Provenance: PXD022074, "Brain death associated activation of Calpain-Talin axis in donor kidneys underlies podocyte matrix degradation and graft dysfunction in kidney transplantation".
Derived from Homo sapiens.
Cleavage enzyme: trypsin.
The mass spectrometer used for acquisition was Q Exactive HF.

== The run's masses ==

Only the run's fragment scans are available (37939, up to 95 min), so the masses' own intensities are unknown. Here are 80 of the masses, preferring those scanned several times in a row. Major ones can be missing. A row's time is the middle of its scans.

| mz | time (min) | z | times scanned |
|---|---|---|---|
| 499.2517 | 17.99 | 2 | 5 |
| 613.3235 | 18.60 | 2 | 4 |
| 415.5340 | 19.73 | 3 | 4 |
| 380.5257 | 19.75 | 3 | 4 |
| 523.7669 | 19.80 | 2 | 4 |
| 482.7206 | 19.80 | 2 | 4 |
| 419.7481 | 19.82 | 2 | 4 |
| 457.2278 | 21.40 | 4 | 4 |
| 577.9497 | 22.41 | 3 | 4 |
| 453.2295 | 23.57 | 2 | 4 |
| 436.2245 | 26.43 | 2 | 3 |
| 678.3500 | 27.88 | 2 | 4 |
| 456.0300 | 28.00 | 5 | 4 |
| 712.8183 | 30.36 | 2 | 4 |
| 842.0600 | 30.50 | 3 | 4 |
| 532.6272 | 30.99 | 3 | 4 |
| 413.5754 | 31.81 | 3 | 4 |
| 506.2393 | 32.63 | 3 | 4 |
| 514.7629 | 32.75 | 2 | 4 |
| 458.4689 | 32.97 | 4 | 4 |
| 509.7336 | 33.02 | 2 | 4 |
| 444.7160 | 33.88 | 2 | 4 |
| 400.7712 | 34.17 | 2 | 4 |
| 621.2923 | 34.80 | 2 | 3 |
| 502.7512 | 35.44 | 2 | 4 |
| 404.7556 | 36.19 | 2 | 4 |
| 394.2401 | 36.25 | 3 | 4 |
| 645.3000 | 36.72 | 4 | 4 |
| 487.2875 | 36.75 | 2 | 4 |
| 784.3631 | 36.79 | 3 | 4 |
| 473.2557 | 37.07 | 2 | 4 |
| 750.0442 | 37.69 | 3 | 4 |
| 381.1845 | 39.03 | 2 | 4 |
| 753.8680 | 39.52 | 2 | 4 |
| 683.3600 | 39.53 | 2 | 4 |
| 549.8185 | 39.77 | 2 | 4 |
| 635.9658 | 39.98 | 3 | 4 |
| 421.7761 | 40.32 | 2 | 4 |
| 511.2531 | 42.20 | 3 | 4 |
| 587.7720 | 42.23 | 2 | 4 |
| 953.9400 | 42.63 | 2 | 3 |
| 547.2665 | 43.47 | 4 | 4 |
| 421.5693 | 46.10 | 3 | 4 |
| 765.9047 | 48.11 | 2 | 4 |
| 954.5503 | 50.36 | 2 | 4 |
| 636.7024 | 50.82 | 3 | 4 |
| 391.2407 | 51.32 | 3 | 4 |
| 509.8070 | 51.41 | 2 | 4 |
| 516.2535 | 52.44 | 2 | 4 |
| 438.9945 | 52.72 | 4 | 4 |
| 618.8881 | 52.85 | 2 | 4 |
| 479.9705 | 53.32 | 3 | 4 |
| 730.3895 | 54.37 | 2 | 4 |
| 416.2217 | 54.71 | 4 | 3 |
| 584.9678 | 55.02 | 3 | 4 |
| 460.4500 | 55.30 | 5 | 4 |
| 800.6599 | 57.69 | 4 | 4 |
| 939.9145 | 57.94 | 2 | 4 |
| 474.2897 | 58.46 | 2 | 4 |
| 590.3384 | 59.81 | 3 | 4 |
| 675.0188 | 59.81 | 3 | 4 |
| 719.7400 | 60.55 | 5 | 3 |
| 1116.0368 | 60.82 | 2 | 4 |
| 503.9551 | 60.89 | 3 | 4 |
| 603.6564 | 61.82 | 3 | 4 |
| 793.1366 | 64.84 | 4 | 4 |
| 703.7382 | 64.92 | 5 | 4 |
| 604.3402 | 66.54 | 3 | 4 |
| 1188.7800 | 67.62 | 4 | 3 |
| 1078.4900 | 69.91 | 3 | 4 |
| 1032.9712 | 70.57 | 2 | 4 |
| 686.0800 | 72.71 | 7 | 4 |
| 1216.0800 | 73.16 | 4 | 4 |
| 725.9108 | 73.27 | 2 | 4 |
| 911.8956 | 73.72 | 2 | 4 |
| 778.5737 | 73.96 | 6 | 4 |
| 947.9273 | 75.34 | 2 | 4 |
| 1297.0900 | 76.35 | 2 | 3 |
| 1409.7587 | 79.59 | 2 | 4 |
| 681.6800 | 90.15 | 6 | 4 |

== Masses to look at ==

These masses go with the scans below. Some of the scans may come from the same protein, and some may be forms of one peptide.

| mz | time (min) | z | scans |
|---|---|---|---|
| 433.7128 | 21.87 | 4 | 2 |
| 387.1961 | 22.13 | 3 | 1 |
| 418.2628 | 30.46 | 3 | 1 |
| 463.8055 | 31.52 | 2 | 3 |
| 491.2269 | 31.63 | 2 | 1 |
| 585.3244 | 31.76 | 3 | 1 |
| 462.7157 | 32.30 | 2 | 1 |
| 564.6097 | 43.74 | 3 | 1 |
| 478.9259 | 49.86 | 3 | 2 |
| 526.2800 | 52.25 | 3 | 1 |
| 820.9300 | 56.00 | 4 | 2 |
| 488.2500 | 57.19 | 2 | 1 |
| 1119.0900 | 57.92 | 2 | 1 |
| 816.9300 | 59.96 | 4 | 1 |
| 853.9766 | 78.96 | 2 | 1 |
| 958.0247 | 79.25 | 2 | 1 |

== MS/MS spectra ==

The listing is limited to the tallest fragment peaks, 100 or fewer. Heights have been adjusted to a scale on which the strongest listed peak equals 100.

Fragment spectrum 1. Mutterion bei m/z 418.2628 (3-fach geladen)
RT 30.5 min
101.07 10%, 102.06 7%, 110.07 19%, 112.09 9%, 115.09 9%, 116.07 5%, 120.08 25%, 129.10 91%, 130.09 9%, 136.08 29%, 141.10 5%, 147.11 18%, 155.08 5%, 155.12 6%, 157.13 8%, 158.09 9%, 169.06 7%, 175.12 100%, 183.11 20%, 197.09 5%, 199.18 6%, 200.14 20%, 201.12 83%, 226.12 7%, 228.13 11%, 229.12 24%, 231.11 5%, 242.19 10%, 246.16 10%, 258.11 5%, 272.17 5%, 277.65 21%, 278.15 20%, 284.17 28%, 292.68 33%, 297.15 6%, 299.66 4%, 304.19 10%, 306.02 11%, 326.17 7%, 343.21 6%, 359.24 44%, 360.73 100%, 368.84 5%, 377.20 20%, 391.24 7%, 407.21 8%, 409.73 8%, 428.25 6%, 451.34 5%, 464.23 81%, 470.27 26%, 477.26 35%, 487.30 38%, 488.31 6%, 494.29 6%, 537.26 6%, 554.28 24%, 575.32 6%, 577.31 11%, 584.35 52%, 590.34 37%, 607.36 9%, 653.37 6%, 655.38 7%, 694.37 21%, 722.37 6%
Matches:
#1 KLKVEAPQALR 99%
Peak annotations: y1 175.12 | y5 584.35 | y3 359.24 | y4 487.30 | y5^2+ 292.68 | y5-NH3^2+ 284.17 | y4-NH3 470.27 | immonium Q 101.07 | b2 242.19 | y1-NH3 158.09 | immonium R-NH3 112.09 | y6 655.38 | immonium E 102.06 | int KVEA 428.25 | int APQ 297.15 | b4-H2O 451.34

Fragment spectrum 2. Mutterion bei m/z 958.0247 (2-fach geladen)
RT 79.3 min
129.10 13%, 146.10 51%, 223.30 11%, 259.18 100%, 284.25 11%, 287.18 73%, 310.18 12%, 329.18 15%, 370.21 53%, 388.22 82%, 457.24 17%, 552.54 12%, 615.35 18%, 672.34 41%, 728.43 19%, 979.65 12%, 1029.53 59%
Matches:
#1 (+26)-IFTLNLSAPFISQFYK 90%
Peak annotations: a2 259.18 | b3 388.22 | b2 287.18 | y8 1029.53 | b3-H2O 370.21 | y5 672.34 | b6 728.43 | b5 615.35 | y3 457.24 | int TLN 329.18 | y1-H2O 129.10 | y2 310.18

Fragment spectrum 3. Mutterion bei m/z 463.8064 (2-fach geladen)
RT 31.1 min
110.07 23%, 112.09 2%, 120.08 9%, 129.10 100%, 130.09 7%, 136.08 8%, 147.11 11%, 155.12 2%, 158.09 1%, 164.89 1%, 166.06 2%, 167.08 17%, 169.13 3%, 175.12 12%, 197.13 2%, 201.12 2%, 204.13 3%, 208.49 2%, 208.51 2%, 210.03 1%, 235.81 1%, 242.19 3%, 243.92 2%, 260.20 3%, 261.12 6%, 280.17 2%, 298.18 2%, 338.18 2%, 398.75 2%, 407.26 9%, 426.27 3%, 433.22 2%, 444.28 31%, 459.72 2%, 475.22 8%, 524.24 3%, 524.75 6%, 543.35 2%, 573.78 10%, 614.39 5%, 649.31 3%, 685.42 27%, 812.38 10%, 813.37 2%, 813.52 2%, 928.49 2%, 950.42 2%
Matches:
#1 IKAAVPSIK 99%
Peak annotations: y1-H2O 129.10 | y4 444.28 | y7 685.42 | y1 147.11 | y8^2+ 407.26 | y1-NH3 130.09 | y6 614.39 | b2 242.19 | y4-H2O 426.27 | y2 260.20 | y8 813.52 | int PSI-H2O 280.17 | y8-NH3^2+ 398.75 | y5 543.35 | int PSI 298.18

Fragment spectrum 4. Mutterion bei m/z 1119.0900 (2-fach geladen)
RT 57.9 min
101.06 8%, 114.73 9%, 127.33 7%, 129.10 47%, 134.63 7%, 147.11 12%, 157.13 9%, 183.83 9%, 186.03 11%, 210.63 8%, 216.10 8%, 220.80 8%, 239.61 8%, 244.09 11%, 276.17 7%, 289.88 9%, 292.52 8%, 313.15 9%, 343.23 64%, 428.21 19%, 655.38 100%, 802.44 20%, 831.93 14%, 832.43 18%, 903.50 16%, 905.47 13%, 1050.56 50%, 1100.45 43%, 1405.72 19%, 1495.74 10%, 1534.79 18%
Matches:
#1 ALQDFKEGNAIFTFPNTPVK 90%
Peak annotations: y6 655.38 | y3 343.23 | y9 1050.56 | y1-H2O 129.10 | y7 802.44 | y13 1405.72 | b4 428.21 | y14 1534.79 | b7 832.43 | y8 903.50 | y15^2+ 831.93 | y16^2+ 905.47 | y1 147.11 | int QD 244.09 | a2 157.13 | int PNT 313.15 | int FK 276.17

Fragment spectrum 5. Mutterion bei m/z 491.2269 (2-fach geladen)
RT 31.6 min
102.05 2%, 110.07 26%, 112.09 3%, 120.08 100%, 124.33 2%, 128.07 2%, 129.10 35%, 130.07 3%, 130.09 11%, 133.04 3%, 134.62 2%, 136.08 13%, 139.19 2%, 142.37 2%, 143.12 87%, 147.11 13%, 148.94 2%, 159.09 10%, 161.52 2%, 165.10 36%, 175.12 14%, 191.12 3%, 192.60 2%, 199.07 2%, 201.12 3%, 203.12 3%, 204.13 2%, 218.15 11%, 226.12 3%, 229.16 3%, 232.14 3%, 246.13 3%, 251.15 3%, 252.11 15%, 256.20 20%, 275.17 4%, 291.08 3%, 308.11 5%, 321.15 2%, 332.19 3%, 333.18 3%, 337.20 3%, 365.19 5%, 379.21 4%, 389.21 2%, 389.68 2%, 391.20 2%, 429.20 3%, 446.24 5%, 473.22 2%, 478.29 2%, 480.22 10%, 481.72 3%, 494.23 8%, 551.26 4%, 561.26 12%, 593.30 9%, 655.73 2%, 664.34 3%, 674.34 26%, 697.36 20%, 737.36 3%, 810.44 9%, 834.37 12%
Matches:
#1 FC(cam)LD(cam)NGAK 60%
#2 none of these 40%
Peak annotations: immonium F 120.08 | y1-H2O 129.10 | y6 674.34 | y1 147.11 | y5 561.26 | y7 834.37 | y2 218.15 | y1-NH3 130.09 | b2 308.11 | y3 275.17 | y2-NH3 201.12 | immonium C(cam) 133.04 | y4 389.21

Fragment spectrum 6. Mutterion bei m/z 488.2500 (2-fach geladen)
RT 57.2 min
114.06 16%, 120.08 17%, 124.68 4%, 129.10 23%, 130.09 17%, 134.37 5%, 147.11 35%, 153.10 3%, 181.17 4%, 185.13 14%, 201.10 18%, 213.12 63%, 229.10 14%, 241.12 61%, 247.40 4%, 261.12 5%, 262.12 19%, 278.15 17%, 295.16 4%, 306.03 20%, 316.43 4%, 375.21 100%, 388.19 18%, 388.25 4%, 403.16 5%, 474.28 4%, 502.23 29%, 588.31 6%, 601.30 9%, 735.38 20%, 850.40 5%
Matches:
#1 (+26)-VDFNVPMK 90%
Peak annotations: y3 375.21 | a2 213.12 | b2 241.12 | y1 147.11 | b4 502.23 | y1-H2O 129.10 | y6 735.38 | int FN 262.12 | int PM-CO 201.10 | b3 388.19 | y2 278.15 | y1-NH3 130.09 | immonium F 120.08 | int PM 229.10 | b5 601.30 | y5 588.31 | y7 850.40 | y2-NH3 261.12 | y4 474.28

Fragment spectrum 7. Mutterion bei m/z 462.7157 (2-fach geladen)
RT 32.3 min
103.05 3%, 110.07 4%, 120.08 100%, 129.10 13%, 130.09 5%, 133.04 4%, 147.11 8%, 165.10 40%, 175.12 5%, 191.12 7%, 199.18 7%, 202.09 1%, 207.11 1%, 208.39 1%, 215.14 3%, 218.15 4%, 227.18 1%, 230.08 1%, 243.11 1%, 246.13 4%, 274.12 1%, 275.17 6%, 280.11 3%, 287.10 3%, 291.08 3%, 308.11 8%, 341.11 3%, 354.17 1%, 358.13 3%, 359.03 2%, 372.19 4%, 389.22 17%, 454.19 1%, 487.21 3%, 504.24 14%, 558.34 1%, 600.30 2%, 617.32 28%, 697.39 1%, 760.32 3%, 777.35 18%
Matches:
#1 FC(cam)LDNGAK 99%
Peak annotations: immonium F 120.08 | y6 617.32 | y7 777.35 | y4 389.22 | y5 504.24 | y1-H2O 129.10 | y1 147.11 | b2 308.11 | y3 275.17 | y1-NH3 130.09 | int C(cam)L-CO 246.13 | immonium C(cam) 133.04 | y2 218.15 | y4-NH3 372.19 | a2 280.11 | int DNGA 358.13 | int DNG 287.10 | y5-NH3 487.21 | y6-NH3 600.30 | int C(cam)L 274.12 | int NGA 243.11 | int DN 230.08

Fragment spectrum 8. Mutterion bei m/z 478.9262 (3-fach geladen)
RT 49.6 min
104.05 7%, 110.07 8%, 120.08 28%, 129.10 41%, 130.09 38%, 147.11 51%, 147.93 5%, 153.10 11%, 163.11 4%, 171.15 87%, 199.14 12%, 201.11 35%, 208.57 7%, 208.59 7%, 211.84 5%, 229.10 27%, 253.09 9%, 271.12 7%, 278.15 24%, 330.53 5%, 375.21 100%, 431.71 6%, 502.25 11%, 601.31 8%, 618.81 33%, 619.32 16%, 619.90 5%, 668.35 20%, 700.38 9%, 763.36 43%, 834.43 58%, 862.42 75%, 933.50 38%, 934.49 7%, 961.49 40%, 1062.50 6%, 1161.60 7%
Against scan 6, this peptide measures about 459.27 Da heavier. The peaks in common include scan 6's y1, y2 and y3. Moved by the same mass: scan 6's b2 to 700.38 (b6 here), b4 to 961.49 (b8 here).
Matches:
#1 VVMRVDFNVPMK 99%
Peak annotations: y3 375.21 | a2 171.15 | y1 147.11 | y1-H2O 129.10 | b8 961.49 | y1-NH3 130.09 | int PM-CO 201.11 | y10^2+ 618.81 | immonium F 120.08 | int PM 229.10 | y2 278.15 | y11^2+ 668.35 | b2 199.14 | b6 700.38 | immonium M 104.05

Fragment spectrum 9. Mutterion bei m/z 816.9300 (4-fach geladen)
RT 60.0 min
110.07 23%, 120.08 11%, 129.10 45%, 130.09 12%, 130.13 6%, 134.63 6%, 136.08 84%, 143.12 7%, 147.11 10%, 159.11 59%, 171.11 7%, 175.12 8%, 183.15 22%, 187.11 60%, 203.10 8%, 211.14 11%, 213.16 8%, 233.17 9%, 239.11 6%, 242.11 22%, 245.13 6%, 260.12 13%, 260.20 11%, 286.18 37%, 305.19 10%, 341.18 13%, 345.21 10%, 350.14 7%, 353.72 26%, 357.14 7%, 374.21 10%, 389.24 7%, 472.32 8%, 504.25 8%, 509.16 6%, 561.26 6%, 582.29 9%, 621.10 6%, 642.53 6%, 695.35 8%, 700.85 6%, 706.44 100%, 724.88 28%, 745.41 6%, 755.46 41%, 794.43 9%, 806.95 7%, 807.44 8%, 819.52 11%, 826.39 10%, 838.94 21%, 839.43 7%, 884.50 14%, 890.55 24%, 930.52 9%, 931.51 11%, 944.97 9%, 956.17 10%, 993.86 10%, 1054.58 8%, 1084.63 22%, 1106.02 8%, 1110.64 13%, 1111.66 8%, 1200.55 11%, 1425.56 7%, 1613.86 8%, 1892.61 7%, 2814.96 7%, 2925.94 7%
Matches:
#1 SVVLMSHLGRPDGVPMPDKYSLEPVAVELK with an M+1 precursor 40%
#2 none of these 60%
Peak annotations: immonium Y 136.08 | b2 187.11 | a2 159.11 | y1-H2O 129.10 | y7 755.46 | b3 286.18 | b14^2+ 724.88 | immonium H 110.07 | y10 1084.63 | b16^2+ 838.94 | y8 884.50 | int PDK 341.18 | y1-NH3 130.09 | y2 260.20 | y1 147.11 | b18^2+ 944.97 | y14^2+ 794.43 | int VL 213.16 | y3 389.24 | int LG 171.11 | int LG-CO 143.12 | int LM 245.13

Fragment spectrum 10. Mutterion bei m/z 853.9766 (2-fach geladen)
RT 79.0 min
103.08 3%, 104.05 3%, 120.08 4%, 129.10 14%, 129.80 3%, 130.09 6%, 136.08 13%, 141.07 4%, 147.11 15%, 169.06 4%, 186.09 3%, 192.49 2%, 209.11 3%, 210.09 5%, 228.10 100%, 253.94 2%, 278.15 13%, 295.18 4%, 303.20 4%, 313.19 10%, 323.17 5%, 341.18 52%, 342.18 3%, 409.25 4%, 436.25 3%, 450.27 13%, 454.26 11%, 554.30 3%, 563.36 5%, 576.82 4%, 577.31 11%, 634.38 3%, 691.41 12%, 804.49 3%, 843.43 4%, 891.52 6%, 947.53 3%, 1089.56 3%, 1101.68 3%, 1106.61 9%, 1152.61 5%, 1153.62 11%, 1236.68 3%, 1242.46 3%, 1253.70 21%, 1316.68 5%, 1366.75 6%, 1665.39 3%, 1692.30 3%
Matches:
#1 (ac)-ANIIFNTSLGAIFGVK 80%
#2 none of these 20%
Peak annotations: b2 228.10 | b3 341.18 | y12 1253.70 | y1 147.11 | y1-H2O 129.10 | y4 450.27 | y7 691.41 | b4 454.26 | a3 313.19 | y11 1106.61 | y1-NH3 130.09 | y13 1366.75 | y9 891.52 | y5 563.36 | b3-H2O 323.17 | b2-H2O 210.09 | immonium F 120.08 | y3 303.20 | y6 634.38 | y8 804.49 | y12-NH3 1236.68 | b4-H2O 436.25

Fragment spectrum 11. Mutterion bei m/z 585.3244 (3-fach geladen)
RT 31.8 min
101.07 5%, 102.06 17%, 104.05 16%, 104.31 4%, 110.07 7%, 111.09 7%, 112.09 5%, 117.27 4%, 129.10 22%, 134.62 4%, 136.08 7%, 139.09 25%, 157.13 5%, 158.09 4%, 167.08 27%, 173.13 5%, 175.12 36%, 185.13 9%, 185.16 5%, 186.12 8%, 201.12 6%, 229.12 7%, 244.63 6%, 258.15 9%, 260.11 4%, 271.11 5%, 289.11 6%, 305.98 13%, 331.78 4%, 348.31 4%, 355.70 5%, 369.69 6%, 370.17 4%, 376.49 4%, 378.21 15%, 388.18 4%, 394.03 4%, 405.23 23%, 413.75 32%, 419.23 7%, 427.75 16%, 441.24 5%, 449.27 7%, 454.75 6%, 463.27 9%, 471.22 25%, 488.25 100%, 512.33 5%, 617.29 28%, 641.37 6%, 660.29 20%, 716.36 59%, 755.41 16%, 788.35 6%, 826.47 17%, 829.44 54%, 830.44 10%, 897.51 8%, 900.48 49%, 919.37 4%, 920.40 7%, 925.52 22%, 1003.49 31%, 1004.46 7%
Matches:
#1 RKVGAENVAIVEPSER 99%
Peak annotations: y4 488.25 | y6 716.36 | y7 829.44 | y8 900.48 | y1 175.12 | y5 617.29 | y4-NH3 471.22 | b9 925.52 | immonium E 102.06 | b7 755.41 | b8^2+ 427.75 | b7^2+ 378.21 | b9^2+ 463.27 | int AI 185.13 | int VE 229.12 | b8-NH3^2+ 419.23 | b6 641.37 | y4^2+ 244.63 | b7-NH3^2+ 369.69 | b9-NH3^2+ 454.75 | int VE-CO 201.12 | int AI-CO 157.13 | b5 512.33 | immonium R-NH3 112.09 | y1-NH3 158.09

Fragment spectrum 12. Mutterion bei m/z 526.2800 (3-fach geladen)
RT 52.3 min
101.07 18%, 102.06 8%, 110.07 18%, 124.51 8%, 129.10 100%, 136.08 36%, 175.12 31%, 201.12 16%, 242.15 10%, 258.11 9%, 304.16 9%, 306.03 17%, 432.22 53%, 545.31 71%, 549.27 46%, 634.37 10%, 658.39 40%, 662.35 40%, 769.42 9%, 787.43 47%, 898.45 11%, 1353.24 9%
Matches:
#1 KYADALQEIIQER 90%
Peak annotations: y4 545.31 | y3 432.22 | y6 787.43 | b5 549.27 | b6 662.35 | y5 658.39 | immonium Y 136.08 | y1 175.12 | immonium Q 101.07 | y7-NH3 898.45 | int LQ 242.15 | y6-H2O 769.42 | int QE 258.11 | y2 304.16 | immonium E 102.06

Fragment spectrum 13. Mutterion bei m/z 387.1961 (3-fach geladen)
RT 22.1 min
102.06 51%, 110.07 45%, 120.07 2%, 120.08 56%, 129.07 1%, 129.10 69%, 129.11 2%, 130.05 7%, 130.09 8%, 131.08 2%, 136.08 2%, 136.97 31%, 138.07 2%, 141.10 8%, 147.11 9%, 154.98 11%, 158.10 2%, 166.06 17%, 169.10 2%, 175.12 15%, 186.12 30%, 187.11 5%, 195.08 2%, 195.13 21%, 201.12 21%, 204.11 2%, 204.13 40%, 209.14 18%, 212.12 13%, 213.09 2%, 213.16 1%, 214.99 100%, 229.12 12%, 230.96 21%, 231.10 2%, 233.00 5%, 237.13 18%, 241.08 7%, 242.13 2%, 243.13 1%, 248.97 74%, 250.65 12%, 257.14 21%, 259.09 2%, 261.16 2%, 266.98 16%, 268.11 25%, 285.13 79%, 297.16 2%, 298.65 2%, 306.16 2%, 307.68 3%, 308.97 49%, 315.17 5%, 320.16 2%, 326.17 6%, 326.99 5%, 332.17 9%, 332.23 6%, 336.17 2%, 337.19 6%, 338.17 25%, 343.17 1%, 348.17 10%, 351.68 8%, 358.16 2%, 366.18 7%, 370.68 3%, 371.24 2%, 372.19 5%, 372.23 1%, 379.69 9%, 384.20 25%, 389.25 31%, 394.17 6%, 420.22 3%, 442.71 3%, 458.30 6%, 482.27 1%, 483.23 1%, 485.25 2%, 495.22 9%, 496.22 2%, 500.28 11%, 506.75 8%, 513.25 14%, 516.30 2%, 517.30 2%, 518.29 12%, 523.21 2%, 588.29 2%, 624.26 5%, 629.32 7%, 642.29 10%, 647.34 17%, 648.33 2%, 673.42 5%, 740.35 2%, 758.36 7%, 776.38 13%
Matches:
#1 FHVEEEGKGK 99%
Peak annotations: b2 285.13 | y1-H2O 129.10 | immonium F 120.08 | immonium E 102.06 | immonium H 110.07 | y2 204.13 | y4 389.25 | y2-H2O 186.12 | y9^3+ 338.17 | b3 384.20 | a2 257.14 | y4^2+ 195.13 | y6 647.34 | b4 513.25 | y7 776.38 | y5 518.29 | y5-H2O^2+ 250.65 | y5-H2O 500.28 | int HVE-H2O 348.17 | b5 642.29 | y1 147.11 | y7-H2O^2+ 379.69 | int HVEE 495.22 | y9^2+ 506.75 | y1-NH3 130.09 | y7-H2O 758.36 | int HVE 366.18 | y6-H2O 629.32 | y3 332.23 | y6-H2O^2+ 315.17 | int EGKG 372.19 | y2-NH3 187.11 | y3-NH3^2+ 158.10 | int VEE 358.16 | a4 485.25

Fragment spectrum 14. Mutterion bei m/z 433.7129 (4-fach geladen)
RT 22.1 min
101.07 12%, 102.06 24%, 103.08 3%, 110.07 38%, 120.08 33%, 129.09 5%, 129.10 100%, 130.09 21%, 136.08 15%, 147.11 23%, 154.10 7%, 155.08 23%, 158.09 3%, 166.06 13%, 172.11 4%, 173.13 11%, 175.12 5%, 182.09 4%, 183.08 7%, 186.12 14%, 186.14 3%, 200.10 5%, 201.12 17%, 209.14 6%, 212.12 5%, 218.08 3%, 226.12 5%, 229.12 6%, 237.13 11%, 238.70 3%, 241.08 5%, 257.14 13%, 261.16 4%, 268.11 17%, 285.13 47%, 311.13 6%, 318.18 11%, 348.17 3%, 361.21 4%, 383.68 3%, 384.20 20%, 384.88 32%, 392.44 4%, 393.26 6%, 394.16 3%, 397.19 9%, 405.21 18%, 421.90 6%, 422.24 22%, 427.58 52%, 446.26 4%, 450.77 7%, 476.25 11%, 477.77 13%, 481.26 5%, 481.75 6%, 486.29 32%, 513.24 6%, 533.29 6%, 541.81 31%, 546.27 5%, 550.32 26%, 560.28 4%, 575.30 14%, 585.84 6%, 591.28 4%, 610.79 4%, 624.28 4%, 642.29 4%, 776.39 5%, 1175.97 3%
Against scan 13, the neutral mass is about 572.26 Da heavier. Recurring here: scan 13's b2, b3, b4, b5 and y1. Shifted by that mass, divided by the ion's charge: that scan's y2 to 776.39 (y8 here), y4^2+ to 481.26 (y10^2+ here).
Matches:
#1 FHVEEEGKGKDASGNK 99%
Peak annotations: y1-H2O 129.10 | b2 285.13 | immonium H 110.07 | immonium F 120.08 | immonium E 102.06 | y1 147.11 | y1-NH3 130.09 | b3 384.20 | y4 405.21 | a2 257.14 | y3 318.18 | y5 476.25 | b4 513.24 | y8 776.39 | y10^2+ 481.26 | y2 261.16 | b5 642.29 | y6 591.28 | b5-H2O 624.28

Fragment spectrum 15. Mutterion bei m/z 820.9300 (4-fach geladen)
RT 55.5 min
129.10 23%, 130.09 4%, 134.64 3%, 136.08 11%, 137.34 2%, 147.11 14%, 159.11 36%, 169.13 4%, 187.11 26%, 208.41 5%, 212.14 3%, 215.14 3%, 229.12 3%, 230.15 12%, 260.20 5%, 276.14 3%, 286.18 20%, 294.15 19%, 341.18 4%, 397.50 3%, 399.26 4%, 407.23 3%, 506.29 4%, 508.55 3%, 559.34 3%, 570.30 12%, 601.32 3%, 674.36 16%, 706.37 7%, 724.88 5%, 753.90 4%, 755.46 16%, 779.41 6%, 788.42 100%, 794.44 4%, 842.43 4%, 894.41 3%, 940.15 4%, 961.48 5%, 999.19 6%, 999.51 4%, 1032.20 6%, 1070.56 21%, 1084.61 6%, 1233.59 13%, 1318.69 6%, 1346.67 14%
Matches:
#1 SVVLM(ox)SHLGRPDGVPMPDKYSLEPVAVELK with an M+1 precursor 25%
#2 SVVLMSHLGR(cit)PDGVPM(ox)PDKYSLEPVAVELK 10%
#3 none of these 65%
Peak annotations for the first candidate: a2 159.11 | b2 187.11 | y1-H2O 129.10 | b3 286.18 | y7 755.46 | y1 147.11 | immonium Y 136.08 | y10 1084.61 | y2 260.20 | b4 399.26 | y14^2+ 794.44 | y1-NH3 130.09 | int PDK 341.18 | b23^3+ 842.43 | y5 559.34

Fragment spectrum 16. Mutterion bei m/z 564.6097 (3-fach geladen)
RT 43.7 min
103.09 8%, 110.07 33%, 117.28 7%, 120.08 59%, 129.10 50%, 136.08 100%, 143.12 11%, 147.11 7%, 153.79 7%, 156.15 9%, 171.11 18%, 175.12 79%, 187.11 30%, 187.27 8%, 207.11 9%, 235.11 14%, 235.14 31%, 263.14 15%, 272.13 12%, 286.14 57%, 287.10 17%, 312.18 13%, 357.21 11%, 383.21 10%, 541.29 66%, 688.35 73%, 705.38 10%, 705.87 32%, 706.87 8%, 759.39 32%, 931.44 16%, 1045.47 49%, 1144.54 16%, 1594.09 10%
Matches:
#1 LGDVYVND(cam)AFGTAHR 90%
Peak annotations: immonium Y 136.08 | y1 175.12 | y6 688.35 | y5 541.29 | immonium F 120.08 | b3 286.14 | y9 1045.47 | immonium H 110.07 | y7 759.39 | int VY-CO 235.14 | b2 171.11 | int ND(cam) 287.10 | y10 1144.54 | y8 931.44 | int VY 263.14 | y2 312.18 | int GDV 272.13 | a2 143.12 | y3 383.21

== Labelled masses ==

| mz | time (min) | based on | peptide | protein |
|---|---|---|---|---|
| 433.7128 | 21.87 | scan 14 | FHVEEEGKGKDASGNK | PGK1 |
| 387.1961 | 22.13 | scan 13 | FHVEEEGKGK | PGK1 |
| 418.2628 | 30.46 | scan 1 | KLKVEAPQALR | ADK |
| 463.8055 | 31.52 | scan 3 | IKAAVPSIK | PGK1 |
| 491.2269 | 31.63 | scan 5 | FC(cam)LD(cam)NGAK (uncertain) | PGK1, if the peptide is right |
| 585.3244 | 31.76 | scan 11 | RKVGAENVAIVEPSER | SQOR |
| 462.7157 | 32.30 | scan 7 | FC(cam)LDNGAK | PGK1 |
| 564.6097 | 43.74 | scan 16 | LGDVYVND(cam)AFGTAHR | PGK1 (or a close relative) |
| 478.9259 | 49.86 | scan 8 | VVMRVDFNVPMK | PGK1 |
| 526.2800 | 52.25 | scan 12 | KYADALQEIIQER | SQOR |
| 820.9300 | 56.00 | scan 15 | SVVLM(ox)SHLGRPDGVPMPDKYSLEPVAVELK with an M+1 precursor (only a guess) | PGK1, if the peptide is right |
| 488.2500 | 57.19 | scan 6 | (+26)-VDFNVPMK | PGK1 (or a close relative) |
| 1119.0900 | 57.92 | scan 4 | ALQDFKEGNAIFTFPNTPVK | SQOR |
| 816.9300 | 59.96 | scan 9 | SVVLMSHLGRPDGVPMPDKYSLEPVAVELK with an M+1 precursor (only a guess) | PGK1, if the peptide is right |
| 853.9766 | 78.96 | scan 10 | (ac)-ANIIFNTSLGAIFGVK (uncertain) | SQOR, if the peptide is right |
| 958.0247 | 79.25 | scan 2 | (+26)-IFTLNLSAPFISQFYK | ADK |

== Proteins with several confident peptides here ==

- Scans 1 and 2: 2 peptides of Adenosine kinase (ADK, P55263). These scans cover residues 12-22 and 209-224 of its 362 residues.
- Scans 3, 6, 7, 8, 13, 14 and 16: 7 peptides of Phosphoglycerate kinase 1 (PGK1, P00558). These scans cover residues 19-30, 40-56, 124-139 and 157-171 of its 417 residues. 2 of the peptides could also come from a close relative. Scans 5, 9 and 15 may belong here too.
- Scans 4, 11 and 12: 3 peptides of Sulfide:quinone oxidoreductase, mitochondrial (SQOR, Q9Y6N5). These scans cover residues 64-79, 181-200 and 241-253 of its 450 residues. Scan 10 may belong here too.